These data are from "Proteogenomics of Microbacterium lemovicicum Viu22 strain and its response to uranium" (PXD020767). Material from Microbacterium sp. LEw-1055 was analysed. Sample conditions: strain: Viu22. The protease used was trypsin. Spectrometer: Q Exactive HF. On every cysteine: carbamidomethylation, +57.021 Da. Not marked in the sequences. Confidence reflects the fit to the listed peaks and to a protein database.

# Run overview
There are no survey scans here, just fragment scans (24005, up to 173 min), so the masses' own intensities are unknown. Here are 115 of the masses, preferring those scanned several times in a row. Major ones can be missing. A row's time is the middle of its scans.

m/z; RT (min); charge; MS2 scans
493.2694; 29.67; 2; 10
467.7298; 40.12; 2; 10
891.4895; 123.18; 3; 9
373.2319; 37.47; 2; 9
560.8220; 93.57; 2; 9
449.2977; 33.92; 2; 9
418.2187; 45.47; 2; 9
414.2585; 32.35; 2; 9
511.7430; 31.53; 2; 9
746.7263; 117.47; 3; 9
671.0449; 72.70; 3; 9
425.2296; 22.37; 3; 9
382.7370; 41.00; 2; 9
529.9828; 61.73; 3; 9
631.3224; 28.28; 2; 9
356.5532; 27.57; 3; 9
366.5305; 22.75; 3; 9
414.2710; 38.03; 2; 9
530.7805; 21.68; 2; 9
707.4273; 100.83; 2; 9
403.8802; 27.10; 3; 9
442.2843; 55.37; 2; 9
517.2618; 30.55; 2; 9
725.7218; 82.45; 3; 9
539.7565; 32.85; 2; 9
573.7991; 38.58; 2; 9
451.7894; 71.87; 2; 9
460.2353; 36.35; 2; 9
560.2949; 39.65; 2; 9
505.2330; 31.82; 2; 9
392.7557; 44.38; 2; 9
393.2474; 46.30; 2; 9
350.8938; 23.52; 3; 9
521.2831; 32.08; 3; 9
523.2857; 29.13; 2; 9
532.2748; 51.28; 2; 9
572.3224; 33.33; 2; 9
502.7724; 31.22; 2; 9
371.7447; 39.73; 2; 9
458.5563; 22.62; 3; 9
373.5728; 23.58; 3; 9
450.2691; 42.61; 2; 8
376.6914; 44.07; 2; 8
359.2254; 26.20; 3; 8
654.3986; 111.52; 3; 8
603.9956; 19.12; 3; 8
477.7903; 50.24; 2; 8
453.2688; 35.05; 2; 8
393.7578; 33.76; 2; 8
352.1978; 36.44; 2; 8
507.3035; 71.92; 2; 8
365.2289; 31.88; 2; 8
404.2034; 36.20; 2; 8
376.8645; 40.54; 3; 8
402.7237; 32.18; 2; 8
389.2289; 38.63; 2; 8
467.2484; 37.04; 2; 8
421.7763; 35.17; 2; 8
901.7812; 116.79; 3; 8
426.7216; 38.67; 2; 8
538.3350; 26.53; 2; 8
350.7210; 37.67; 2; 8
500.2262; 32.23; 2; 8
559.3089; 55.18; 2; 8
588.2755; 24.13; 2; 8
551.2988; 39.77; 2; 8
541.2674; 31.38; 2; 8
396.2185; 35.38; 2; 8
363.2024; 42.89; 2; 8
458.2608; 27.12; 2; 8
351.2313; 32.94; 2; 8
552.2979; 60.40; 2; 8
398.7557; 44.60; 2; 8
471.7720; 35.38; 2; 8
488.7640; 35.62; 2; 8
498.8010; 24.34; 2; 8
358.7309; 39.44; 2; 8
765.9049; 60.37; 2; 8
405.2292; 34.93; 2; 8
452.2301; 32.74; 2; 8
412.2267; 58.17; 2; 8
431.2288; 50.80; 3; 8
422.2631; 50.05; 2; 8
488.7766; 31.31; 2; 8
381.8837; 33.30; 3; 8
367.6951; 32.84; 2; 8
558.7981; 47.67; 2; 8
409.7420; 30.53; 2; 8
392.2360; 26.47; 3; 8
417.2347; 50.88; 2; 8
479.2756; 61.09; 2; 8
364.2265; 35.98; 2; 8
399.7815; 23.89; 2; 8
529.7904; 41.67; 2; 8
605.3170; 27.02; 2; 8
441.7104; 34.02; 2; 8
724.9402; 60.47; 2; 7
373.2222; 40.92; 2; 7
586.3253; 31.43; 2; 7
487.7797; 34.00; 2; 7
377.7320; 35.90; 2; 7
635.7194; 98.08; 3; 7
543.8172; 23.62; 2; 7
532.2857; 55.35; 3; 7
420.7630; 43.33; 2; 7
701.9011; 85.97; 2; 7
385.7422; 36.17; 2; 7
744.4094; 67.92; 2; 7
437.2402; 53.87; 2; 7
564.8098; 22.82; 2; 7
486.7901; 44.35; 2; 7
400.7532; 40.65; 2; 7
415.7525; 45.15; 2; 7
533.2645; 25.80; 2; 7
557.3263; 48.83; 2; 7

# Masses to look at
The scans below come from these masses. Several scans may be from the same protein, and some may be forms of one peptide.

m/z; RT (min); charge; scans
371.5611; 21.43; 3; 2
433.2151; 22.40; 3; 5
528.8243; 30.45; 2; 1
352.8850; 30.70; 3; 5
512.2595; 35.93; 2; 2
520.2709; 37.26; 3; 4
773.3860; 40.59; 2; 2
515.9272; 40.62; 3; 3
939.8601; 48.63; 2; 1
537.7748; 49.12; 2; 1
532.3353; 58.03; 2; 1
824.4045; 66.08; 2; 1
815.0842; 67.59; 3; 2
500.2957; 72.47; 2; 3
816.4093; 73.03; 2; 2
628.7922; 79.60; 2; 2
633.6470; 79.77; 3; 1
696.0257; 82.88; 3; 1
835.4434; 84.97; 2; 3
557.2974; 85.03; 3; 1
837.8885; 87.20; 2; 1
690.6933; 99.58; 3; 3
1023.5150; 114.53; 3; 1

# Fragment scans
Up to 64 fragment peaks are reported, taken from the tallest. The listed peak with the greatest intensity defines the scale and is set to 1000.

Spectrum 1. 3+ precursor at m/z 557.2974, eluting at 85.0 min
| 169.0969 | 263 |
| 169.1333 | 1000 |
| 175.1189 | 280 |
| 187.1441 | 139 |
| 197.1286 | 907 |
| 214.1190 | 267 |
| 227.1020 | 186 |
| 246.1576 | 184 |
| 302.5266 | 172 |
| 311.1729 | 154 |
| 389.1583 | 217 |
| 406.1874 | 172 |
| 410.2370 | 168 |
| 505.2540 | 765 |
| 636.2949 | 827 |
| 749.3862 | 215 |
Fragment annotation: {"175.1189": "y1", "246.1576": "y2", "406.1874": "y3", "505.2540": "y4", "636.2949": "y5", "749.3862": "y6", "214.1190": "b2", "311.1729": "b3", "410.2370": "b4", "389.1583": "y3-NH3", "169.1333": "int. PV-CO", "197.1286": "int. PV", "227.1020": "int. PE"}
Possible identities:
- VNPVIPEATLMVCAR (confidence 0.99)

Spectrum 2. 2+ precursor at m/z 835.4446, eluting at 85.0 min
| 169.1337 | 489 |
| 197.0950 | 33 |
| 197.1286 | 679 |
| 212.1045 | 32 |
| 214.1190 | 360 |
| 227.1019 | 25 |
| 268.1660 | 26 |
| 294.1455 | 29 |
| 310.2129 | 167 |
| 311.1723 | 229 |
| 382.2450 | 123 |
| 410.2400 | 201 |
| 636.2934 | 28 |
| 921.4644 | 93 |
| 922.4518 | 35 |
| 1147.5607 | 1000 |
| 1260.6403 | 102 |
Same neutral mass as scan 1, in a different charge state and at about the same time. The peaks in common include scan 1's b2, b3, b4 and y5.
Fragment annotation: {"636.2934": "y5", "921.4644": "y8", "1147.5607": "y10", "1260.6403": "y11", "214.1190": "b2", "311.1723": "b3", "410.2400": "b4", "197.0950": "b2-NH3", "294.1455": "b3-NH3", "382.2450": "a4", "169.1337": "int. PV-CO", "197.1286": "int. PV", "212.1045": "int. NP", "227.1019": "int. PE", "310.2129": "int. PVI"}
Possible identities:
- VNPVIPEATLMVCAR (confidence 0.90)

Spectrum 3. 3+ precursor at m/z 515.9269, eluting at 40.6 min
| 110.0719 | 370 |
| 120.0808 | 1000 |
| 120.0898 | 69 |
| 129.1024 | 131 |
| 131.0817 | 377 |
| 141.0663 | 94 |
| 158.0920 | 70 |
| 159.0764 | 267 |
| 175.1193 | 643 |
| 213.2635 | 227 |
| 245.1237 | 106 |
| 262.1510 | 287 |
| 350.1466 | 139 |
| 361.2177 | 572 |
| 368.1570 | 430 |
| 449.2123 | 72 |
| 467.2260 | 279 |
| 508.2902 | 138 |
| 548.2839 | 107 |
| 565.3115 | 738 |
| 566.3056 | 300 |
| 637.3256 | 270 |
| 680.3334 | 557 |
Fragment annotation: {"175.1193": "y1", "262.1510": "y2", "361.2177": "y3", "508.2902": "y4", "565.3115": "y5", "680.3334": "y6", "368.1570": "b3", "467.2260": "b4", "637.3256": "b6", "158.0920": "y1-NH3", "245.1237": "y2-NH3", "350.1466": "b3-H2O", "449.2123": "b4-H2O", "548.2839": "b5-H2O", "131.0817": "int. AS-CO", "141.0663": "int. AS-H2O", "159.0764": "int. AS", "110.0719": "imm. H", "120.0808": "imm. F"}
Possible identities:
- ETHVVAASADGFVSR (confidence 0.99)

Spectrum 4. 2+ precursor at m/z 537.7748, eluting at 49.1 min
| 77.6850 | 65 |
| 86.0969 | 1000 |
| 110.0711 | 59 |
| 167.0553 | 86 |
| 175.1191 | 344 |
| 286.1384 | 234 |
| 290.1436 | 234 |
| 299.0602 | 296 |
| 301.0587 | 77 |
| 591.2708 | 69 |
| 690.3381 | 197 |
Fragment annotation: {"175.1191": "y1", "290.1436": "y2", "591.2708": "y5", "690.3381": "y6", "286.1384": "b3", "86.0969": "imm. L/I"}
Possible identities:
- DGLVVVSDDR (confidence 0.99)

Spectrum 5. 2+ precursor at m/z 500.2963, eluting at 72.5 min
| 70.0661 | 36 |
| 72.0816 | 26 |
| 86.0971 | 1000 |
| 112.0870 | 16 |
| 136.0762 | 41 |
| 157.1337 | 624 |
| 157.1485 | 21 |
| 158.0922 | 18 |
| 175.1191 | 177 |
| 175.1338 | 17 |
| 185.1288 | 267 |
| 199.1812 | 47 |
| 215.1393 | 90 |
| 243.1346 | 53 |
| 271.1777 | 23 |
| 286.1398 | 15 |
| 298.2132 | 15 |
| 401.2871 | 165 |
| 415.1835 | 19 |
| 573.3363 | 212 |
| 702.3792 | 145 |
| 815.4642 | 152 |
Fragment annotation: {"175.1191": "y1", "401.2871": "y3", "573.3363": "y5", "702.3792": "y6", "815.4642": "y7", "185.1288": "b2", "298.2132": "b3", "158.0922": "y1-NH3", "271.1777": "y2-NH3", "157.1337": "a2", "215.1393": "int. LE-CO", "243.1346": "int. LE", "286.1398": "int. GDL", "415.1835": "int. LEGD", "86.0971": "imm. L/I", "112.0870": "imm. R-NH3"}
Possible identities:
- ALLEGDLLR (confidence 0.99)

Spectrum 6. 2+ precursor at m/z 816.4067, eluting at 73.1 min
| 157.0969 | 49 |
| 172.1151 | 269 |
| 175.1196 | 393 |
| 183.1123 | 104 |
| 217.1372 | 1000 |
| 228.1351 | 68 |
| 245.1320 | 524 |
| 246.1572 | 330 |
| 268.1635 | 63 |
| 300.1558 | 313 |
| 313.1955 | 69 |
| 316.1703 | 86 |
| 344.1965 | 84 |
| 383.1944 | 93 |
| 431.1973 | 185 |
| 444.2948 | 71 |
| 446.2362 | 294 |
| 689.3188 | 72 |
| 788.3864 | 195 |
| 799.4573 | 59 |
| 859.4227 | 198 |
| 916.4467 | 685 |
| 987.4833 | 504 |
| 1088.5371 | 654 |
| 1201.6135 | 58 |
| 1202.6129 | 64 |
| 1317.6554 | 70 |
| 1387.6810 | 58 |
Fragment annotation: {"175.1196": "y1", "246.1572": "y2", "446.2362": "y4", "689.3188": "y6", "788.3864": "y7", "859.4227": "y8", "916.4467": "y9", "987.4833": "y10", "1088.5371": "y11", "1201.6135": "y12", "1387.6810": "y14", "245.1320": "b2", "316.1703": "b3", "431.1973": "b4", "217.1372": "a2", "228.1351": "int. VQ", "300.1558": "int. LAD", "1202.6129": "y12 isotope"}
Possible identities:
- MLADLTAGAVQDAEAR (confidence 0.99)

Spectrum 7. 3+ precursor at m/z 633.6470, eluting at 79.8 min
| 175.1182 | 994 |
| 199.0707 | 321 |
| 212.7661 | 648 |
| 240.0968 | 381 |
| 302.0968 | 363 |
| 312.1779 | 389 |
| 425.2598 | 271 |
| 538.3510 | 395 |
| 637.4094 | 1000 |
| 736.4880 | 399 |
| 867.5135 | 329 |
Fragment annotation: {"175.1182": "y1", "312.1779": "y2", "425.2598": "y3", "538.3510": "y4", "637.4094": "y5", "736.4880": "y6", "867.5135": "y7", "199.0707": "b2-H2O", "302.0968": "int. DAD"}
Possible identities:
- ESGSIEQDADMVVLLHR (confidence 0.90)

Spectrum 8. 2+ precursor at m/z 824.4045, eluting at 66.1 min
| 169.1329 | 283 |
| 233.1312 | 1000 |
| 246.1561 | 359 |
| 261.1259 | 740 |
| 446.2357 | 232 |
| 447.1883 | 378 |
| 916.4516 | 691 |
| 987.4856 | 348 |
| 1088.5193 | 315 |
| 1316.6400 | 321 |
Against scan 6, the neutral mass is about 16.00 Da heavier. The peaks in common include that scan's y2, y4, y9, y10 and y11. Moved by the same mass: scan 6's b2 to 261.1259, b4 to 447.1883.
Fragment annotation: {"246.1561": "y2", "446.2357": "y4", "916.4516": "y9", "987.4856": "y10", "1088.5193": "y11", "1316.6400": "y13", "261.1259": "b2", "447.1883": "b4", "233.1312": "a2"}
Possible identities:
- M(ox)LADLTAGAVQDAEAR (confidence 0.99)

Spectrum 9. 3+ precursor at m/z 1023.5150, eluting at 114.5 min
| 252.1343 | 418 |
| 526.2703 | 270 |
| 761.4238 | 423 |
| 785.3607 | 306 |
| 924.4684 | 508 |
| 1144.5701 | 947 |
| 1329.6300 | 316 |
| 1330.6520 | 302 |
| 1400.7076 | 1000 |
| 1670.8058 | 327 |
Fragment annotation: {"761.4238": "y7", "924.4684": "y8", "1144.5701": "y10", "1329.6300": "y12", "1400.7076": "y13", "785.3607": "b8", "1330.6520": "b27-H2O^2+"}
Possible identities:
- AGGADYLHTLTSIVPTAANAGYYASIVSER (confidence 0.60)

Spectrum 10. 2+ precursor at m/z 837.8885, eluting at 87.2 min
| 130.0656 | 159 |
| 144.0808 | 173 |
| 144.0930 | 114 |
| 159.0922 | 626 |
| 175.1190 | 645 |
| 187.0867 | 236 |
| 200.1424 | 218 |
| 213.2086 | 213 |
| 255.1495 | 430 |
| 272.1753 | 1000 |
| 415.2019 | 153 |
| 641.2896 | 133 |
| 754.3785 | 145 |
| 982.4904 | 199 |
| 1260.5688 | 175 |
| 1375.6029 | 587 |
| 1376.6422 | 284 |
Fragment annotation: {"175.1190": "y1", "641.2896": "y5", "754.3785": "y6", "982.4904": "y8", "1260.5688": "y10", "1375.6029": "y11", "415.2019": "b3", "272.1753": "a2", "159.0922": "imm. W"}
Possible identities:
- WIDYDVELYSTDR (confidence 0.99)

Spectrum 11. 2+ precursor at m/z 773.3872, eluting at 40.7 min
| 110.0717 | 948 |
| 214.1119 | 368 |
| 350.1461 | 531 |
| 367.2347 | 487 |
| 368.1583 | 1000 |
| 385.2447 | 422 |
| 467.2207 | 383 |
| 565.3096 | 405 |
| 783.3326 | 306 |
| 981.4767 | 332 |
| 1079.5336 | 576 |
Same neutral mass as scan 3, at another charge and at about the same time. Recurring here: scan 3's b3, b4 and y5.
Fragment annotation: {"565.3096": "y5", "1079.5336": "y11", "368.1583": "b3", "467.2207": "b4", "981.4767": "b10", "350.1461": "b3-H2O", "110.0717": "imm. H"}
Possible identities:
- ETHVVAASADGFVSR (confidence 0.60)

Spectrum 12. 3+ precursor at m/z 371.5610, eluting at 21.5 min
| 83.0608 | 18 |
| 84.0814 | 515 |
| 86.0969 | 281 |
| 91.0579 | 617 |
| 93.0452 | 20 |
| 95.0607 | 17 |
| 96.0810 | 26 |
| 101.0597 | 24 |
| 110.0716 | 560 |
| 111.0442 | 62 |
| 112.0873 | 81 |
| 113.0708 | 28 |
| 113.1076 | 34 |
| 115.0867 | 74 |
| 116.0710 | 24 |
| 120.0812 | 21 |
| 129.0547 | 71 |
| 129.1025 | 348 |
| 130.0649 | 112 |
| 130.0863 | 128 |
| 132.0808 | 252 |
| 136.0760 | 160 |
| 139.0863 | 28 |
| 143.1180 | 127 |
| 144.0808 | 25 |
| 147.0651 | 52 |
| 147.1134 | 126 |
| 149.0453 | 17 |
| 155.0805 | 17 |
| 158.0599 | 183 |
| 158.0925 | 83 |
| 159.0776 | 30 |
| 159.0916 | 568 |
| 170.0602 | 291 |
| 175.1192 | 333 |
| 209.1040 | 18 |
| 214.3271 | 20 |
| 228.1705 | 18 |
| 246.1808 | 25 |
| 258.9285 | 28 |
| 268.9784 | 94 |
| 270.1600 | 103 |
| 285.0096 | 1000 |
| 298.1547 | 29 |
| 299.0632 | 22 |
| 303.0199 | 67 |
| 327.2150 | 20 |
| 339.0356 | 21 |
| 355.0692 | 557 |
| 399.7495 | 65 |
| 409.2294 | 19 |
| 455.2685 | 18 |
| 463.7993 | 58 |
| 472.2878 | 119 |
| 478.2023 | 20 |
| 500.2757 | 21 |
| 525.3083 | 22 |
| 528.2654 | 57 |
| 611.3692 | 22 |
Fragment annotation: {"175.1192": "y1", "472.2878": "y4", "399.7495": "y7^2+", "463.7993": "y8^2+", "158.0925": "b2^2+", "455.2685": "y4-NH3", "611.3692": "y5-NH3", "298.1547": "b2-NH3", "327.2150": "int. GIR", "84.0814": "imm. K-NH3", "86.0969": "imm. L/I", "112.0873": "imm. R-NH3", "159.0916": "imm. W"}
Possible identities:
- WKGIRPTVR (confidence 0.95)

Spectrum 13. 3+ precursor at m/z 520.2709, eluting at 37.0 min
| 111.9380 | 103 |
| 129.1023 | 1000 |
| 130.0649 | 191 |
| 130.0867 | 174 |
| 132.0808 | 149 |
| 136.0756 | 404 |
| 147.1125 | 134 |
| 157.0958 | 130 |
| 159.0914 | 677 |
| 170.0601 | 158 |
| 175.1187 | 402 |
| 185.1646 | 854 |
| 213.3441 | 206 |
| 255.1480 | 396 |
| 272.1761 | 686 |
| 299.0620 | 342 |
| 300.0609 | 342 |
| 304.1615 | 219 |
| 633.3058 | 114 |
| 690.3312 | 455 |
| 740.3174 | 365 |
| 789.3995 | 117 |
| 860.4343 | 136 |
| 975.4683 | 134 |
Fragment annotation: {"175.1187": "y1", "633.3058": "y5", "690.3312": "y6", "789.3995": "y7", "860.4343": "y8", "975.4683": "y9", "185.1646": "a2", "136.0756": "imm. Y"}
Possible identities:
- LVGVSQDAVGHSAYR (confidence 0.90)

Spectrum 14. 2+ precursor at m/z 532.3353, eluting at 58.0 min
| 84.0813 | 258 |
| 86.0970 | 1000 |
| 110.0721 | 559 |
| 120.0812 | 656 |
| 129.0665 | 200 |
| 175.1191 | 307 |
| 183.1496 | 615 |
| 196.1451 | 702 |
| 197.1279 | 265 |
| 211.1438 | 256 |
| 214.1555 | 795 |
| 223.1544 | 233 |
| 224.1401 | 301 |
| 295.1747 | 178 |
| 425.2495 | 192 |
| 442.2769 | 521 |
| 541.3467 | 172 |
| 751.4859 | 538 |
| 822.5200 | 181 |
Fragment annotation: {"175.1191": "y1", "442.2769": "y4", "541.3467": "y5", "751.4859": "y7", "822.5200": "y8", "425.2495": "y4-NH3", "224.1401": "b2-H2O", "295.1747": "b3-H2O", "214.1555": "a2", "183.1496": "int. PI-CO", "197.1279": "int. VP", "211.1438": "int. PI", "86.0970": "imm. L/I"}
Possible identities:
- QIAPIVPAVR (confidence 0.99)

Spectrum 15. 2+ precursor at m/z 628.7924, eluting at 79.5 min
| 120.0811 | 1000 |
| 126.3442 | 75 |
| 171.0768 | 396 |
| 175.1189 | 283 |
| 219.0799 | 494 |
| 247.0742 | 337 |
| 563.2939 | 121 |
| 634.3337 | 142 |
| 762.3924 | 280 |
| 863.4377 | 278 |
Fragment annotation: {"175.1189": "y1", "563.2939": "y5", "634.3337": "y6", "762.3924": "y7", "863.4377": "y8", "247.0742": "b2", "219.0799": "a2", "120.0811": "imm. F"}
Possible identities:
- DMFTQASGIMR (confidence 0.99)

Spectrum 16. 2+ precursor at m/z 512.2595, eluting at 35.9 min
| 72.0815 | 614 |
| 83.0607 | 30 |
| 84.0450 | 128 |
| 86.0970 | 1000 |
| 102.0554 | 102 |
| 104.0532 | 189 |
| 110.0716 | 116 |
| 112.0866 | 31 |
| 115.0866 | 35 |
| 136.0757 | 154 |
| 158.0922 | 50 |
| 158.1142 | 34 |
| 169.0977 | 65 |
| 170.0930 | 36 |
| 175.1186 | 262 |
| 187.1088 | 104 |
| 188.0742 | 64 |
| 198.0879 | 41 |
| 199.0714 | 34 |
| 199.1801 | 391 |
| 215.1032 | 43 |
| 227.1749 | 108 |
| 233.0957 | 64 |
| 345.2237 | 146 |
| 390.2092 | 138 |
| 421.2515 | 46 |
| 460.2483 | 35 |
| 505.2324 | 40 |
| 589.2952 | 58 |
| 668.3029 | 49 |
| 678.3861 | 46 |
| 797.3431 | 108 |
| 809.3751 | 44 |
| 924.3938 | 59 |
Fragment annotation: {"175.1186": "y1", "390.2092": "y3", "505.2324": "y4", "668.3029": "y5", "797.3431": "y6", "227.1749": "b2", "158.0922": "y1-NH3", "199.1801": "a2", "84.0450": "imm. E-H2O", "86.0970": "imm. L/I", "102.0554": "imm. E", "112.0866": "imm. R-NH3", "136.0757": "imm. Y"}
Possible identities:
- LLEYDTNR (confidence 0.99)
Apparently also in the isolation window: VDGYEDGLR, 2+, precursor 512.24. Ions: b2 215.1032, y3 345.2237, y4 460.2483, y5 589.2952, y7 809.3751

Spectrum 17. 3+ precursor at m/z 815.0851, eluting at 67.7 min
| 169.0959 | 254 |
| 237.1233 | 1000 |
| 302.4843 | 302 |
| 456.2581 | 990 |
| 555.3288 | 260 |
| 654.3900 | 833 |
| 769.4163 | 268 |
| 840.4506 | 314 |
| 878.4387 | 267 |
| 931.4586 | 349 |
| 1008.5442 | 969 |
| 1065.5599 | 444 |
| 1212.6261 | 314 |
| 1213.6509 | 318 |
Fragment annotation: {"456.2581": "y4", "555.3288": "y5", "654.3900": "y6", "769.4163": "y7", "840.4506": "y8", "1008.5442": "y10", "1065.5599": "y11", "1212.6261": "y12", "931.4586": "b9", "237.1233": "a2", "169.0959": "int. PA"}
Possible identities:
- TYPRPASSAAASAFGPAADVVPSPR (confidence 0.90)

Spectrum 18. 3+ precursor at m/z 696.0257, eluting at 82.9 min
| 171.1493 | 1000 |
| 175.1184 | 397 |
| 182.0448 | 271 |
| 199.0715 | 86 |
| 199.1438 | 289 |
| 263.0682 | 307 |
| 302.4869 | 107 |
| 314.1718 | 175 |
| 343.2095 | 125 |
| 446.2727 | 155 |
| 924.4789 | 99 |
Fragment annotation: {"175.1184": "y1", "343.2095": "y3", "199.1438": "b2", "314.1718": "b3", "924.4789": "y8-NH3", "171.1493": "a2", "263.0682": "int. DM(ox)"}
Possible identities:
- VVDM(ox)SDLGAVAAALEERPAR (confidence 0.60)

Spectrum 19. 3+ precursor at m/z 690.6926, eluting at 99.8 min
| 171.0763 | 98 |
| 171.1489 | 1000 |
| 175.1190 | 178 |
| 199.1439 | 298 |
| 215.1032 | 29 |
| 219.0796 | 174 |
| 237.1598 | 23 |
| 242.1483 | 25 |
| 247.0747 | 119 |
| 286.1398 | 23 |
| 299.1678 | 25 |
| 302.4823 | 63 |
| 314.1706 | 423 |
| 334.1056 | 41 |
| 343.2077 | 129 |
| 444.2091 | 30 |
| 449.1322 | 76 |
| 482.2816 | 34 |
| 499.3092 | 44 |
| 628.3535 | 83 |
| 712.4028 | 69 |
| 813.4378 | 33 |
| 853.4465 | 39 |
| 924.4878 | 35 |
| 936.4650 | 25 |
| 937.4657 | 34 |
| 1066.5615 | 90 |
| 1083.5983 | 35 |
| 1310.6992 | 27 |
Fragment annotation: {"175.1190": "y1", "343.2077": "y3", "499.3092": "y4", "628.3535": "y5", "1083.5983": "y10", "712.4028": "y14^2+", "813.4378": "y16^2+", "936.4650": "y18^2+", "199.1439": "b2", "314.1706": "b3", "482.2816": "y4-NH3", "853.4465": "y7-NH3", "924.4878": "y8-NH3", "1066.5615": "y10-NH3", "171.1489": "a2", "215.1032": "int. VD", "219.0796": "int. MS", "242.1483": "int. LGA", "247.0747": "int. DM", "286.1398": "int. DLG", "334.1056": "int. DMS", "449.1322": "int. DMSD"}
Possible identities:
- VVDMSDLGAVAAALEERPAR (confidence 0.99)

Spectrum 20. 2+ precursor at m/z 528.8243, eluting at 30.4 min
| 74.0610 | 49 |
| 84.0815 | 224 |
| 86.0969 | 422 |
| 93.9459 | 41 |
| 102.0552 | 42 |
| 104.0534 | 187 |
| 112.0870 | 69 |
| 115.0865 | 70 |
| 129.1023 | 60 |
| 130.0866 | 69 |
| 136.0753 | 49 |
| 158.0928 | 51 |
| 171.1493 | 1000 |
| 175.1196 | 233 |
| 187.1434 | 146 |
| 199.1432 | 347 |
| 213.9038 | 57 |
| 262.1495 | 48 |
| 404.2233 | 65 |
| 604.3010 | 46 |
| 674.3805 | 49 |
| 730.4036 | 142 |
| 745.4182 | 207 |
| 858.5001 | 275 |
Fragment annotation: {"674.3805": "y5", "745.4182": "y6", "858.5001": "y7", "199.1432": "b2", "129.1023": "y1-H2O", "130.0866": "y1-NH3", "171.1493": "a2", "84.0815": "imm. K-NH3", "86.0969": "imm. L/I", "102.0552": "imm. E", "112.0870": "imm. R-NH3"}
Possible identities:
- VVLAERLEK (confidence 0.90)

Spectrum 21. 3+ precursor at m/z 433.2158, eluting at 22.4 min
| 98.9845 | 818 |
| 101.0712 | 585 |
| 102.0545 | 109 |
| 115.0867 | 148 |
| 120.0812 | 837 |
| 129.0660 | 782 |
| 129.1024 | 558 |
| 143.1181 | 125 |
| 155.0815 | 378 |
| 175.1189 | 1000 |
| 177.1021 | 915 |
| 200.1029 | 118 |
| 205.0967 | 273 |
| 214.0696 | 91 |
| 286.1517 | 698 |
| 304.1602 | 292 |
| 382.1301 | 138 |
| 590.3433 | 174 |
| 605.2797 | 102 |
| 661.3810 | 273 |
Fragment annotation: -
Possible identities: not identified

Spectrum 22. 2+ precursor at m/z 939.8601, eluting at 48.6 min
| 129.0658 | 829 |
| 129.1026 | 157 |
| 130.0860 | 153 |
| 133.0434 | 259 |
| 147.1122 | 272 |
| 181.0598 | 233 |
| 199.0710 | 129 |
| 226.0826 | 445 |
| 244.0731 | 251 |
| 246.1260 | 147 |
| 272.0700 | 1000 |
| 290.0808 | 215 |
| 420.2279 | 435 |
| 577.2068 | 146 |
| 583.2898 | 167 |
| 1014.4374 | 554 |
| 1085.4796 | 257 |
Fragment annotation: {"147.1122": "y1", "420.2279": "y3", "583.2898": "y4", "1014.4374": "y8", "1085.4796": "y9", "290.0808": "b2", "129.1026": "y1-H2O", "130.0860": "y1-NH3", "272.0700": "b2-H2O", "129.0658": "int. AG", "133.0434": "imm. C(cam)"}
Possible identities:
- ECENCTAGMENYCLK (confidence 0.90)

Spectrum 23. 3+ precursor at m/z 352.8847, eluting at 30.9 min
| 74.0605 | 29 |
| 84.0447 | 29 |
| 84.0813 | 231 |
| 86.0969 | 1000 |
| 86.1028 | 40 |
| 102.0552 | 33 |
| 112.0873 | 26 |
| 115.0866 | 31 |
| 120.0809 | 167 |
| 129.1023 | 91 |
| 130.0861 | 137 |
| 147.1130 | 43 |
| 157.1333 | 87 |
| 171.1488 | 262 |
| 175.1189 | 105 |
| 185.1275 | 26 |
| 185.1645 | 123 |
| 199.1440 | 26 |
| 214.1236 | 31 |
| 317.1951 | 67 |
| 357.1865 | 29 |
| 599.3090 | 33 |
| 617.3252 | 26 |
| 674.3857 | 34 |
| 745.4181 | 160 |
The same neutral mass as scan 20, at another charge and at about the same time. Recurring here: scan 20's b2, y5 and y6.
Fragment annotation: {"147.1130": "y1", "74.0605": "y1^2+", "674.3857": "y5", "745.4181": "y6", "199.1440": "b2", "129.1023": "y1-H2O", "130.0861": "y1-NH3", "171.1488": "a2", "157.1333": "int. LA-CO", "185.1275": "int. LA", "357.1865": "int. AER", "84.0447": "imm. E-H2O", "84.0813": "imm. K-NH3", "86.0969": "imm. L/I", "102.0552": "imm. E", "112.0873": "imm. R-NH3"}
Possible identities:
- VVLAERLEK (confidence 0.98)

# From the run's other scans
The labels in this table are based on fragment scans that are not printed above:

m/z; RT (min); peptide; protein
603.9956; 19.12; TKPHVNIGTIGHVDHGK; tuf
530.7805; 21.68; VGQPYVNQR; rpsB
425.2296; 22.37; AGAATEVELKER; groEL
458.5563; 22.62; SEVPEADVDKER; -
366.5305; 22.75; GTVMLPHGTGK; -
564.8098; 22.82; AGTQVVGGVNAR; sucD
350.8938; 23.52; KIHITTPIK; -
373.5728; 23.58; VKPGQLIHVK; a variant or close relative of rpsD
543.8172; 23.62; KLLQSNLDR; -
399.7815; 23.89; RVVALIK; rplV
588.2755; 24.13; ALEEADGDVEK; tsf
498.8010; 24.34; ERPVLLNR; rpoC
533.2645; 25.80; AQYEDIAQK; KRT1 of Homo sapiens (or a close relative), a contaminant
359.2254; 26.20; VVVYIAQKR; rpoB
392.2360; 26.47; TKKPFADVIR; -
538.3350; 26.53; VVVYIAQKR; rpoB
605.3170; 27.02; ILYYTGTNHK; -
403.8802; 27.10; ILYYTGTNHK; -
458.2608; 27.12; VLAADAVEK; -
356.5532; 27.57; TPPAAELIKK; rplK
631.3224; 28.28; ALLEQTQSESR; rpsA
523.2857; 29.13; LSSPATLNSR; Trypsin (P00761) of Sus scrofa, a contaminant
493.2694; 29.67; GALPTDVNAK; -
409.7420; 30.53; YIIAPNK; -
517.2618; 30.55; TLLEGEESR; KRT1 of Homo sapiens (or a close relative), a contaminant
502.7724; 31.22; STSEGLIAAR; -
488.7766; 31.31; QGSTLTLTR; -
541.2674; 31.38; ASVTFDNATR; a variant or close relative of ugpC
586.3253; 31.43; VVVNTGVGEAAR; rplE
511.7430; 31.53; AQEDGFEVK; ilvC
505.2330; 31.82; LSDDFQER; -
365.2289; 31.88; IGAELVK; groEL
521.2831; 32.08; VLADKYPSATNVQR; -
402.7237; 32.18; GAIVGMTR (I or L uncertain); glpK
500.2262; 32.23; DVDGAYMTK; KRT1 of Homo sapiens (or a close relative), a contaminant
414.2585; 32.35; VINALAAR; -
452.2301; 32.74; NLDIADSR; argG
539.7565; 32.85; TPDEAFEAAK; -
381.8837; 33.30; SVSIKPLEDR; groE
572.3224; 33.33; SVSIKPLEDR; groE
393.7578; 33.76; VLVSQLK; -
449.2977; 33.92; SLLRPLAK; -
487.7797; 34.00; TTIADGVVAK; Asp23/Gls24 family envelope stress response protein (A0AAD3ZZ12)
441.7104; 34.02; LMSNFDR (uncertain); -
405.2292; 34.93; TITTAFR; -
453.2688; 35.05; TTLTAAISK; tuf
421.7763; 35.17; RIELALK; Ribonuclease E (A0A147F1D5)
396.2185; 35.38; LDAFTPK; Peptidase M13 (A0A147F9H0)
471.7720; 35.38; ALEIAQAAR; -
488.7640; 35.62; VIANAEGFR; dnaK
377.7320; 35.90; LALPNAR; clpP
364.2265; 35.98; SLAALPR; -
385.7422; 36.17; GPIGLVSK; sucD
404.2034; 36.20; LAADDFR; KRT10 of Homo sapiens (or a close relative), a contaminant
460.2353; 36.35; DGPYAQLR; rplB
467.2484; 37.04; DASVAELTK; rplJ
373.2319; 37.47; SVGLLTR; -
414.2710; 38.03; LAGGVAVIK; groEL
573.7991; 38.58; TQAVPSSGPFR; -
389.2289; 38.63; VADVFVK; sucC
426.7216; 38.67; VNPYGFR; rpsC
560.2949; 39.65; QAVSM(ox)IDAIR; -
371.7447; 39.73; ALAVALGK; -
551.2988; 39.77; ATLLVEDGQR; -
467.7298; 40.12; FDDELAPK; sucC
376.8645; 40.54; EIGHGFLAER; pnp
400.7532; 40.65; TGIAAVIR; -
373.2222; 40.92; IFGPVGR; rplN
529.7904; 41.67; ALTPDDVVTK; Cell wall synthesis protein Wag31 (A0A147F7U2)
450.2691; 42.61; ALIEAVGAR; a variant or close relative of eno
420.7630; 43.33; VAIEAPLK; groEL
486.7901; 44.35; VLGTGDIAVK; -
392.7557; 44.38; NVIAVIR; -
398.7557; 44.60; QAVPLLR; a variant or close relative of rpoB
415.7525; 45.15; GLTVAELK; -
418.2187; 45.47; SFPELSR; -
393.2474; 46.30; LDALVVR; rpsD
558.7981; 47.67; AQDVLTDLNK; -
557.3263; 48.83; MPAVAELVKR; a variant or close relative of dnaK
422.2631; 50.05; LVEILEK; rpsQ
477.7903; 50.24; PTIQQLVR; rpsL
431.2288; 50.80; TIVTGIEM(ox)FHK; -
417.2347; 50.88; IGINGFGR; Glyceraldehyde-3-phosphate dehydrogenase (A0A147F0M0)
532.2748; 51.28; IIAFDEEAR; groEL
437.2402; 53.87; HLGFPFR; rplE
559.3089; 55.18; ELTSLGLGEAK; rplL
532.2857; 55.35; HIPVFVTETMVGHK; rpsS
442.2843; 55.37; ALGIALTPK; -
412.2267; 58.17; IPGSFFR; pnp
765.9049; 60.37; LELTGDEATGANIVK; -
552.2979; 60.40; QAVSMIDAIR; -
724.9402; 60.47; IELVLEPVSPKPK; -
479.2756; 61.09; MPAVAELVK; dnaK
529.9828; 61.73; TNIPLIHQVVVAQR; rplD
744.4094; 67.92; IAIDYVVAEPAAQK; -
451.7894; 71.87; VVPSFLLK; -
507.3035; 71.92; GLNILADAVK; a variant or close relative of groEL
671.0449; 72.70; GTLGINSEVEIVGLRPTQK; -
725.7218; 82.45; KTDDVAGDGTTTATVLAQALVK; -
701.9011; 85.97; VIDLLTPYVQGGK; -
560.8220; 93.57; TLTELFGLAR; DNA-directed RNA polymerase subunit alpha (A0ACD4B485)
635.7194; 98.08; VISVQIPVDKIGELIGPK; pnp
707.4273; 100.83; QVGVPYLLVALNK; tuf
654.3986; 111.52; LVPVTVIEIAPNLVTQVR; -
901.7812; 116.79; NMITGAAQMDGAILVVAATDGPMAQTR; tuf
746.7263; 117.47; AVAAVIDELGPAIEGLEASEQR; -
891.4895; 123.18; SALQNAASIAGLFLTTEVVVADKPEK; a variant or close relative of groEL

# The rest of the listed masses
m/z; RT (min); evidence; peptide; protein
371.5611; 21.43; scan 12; WKGIRPTVR; -
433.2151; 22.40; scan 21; not assigned; -
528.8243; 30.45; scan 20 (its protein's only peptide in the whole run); VVLAERLEK; rbfA (rests on one peptide)
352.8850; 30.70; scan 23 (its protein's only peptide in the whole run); VVLAERLEK; rbfA (rests on one peptide)
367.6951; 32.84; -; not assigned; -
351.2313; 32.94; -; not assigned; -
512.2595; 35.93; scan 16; LLEYDTNR; -
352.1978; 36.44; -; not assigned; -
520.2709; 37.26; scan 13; LVGVSQDAVGHSAYR; -
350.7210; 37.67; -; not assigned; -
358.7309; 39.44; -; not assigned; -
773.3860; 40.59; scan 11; ETHVVAASADGFVSR (uncertain); -
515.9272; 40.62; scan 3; ETHVVAASADGFVSR; -
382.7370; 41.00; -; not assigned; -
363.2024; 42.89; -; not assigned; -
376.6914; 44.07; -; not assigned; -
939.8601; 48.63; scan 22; ECENCTAGMENYCLK; -
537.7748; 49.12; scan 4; DGLVVVSDDR; -
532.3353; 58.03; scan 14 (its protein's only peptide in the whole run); QIAPIVPAVR; carbonic anhydrase (A0A4Y3QMM8) (rests on one peptide)
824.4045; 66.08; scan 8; M(ox)LADLTAGAVQDAEAR; -
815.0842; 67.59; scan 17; TYPRPASSAAASAFGPAADVVPSPR; -
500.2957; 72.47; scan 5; ALLEGDLLR; -
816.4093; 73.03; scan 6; MLADLTAGAVQDAEAR; -
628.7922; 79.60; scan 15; DMFTQASGIMR; -
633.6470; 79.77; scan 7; ESGSIEQDADMVVLLHR; dnaB
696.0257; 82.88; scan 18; VVDM(ox)SDLGAVAAALEERPAR (uncertain); -
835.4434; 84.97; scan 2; VNPVIPEATLMVCAR; -
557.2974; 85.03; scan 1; VNPVIPEATLMVCAR; -
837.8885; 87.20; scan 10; WIDYDVELYSTDR; -
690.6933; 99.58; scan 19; VVDMSDLGAVAAALEERPAR; -
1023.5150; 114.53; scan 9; AGGADYLHTLTSIVPTAANAGYYASIVSER (uncertain); dnaB, if the peptide is right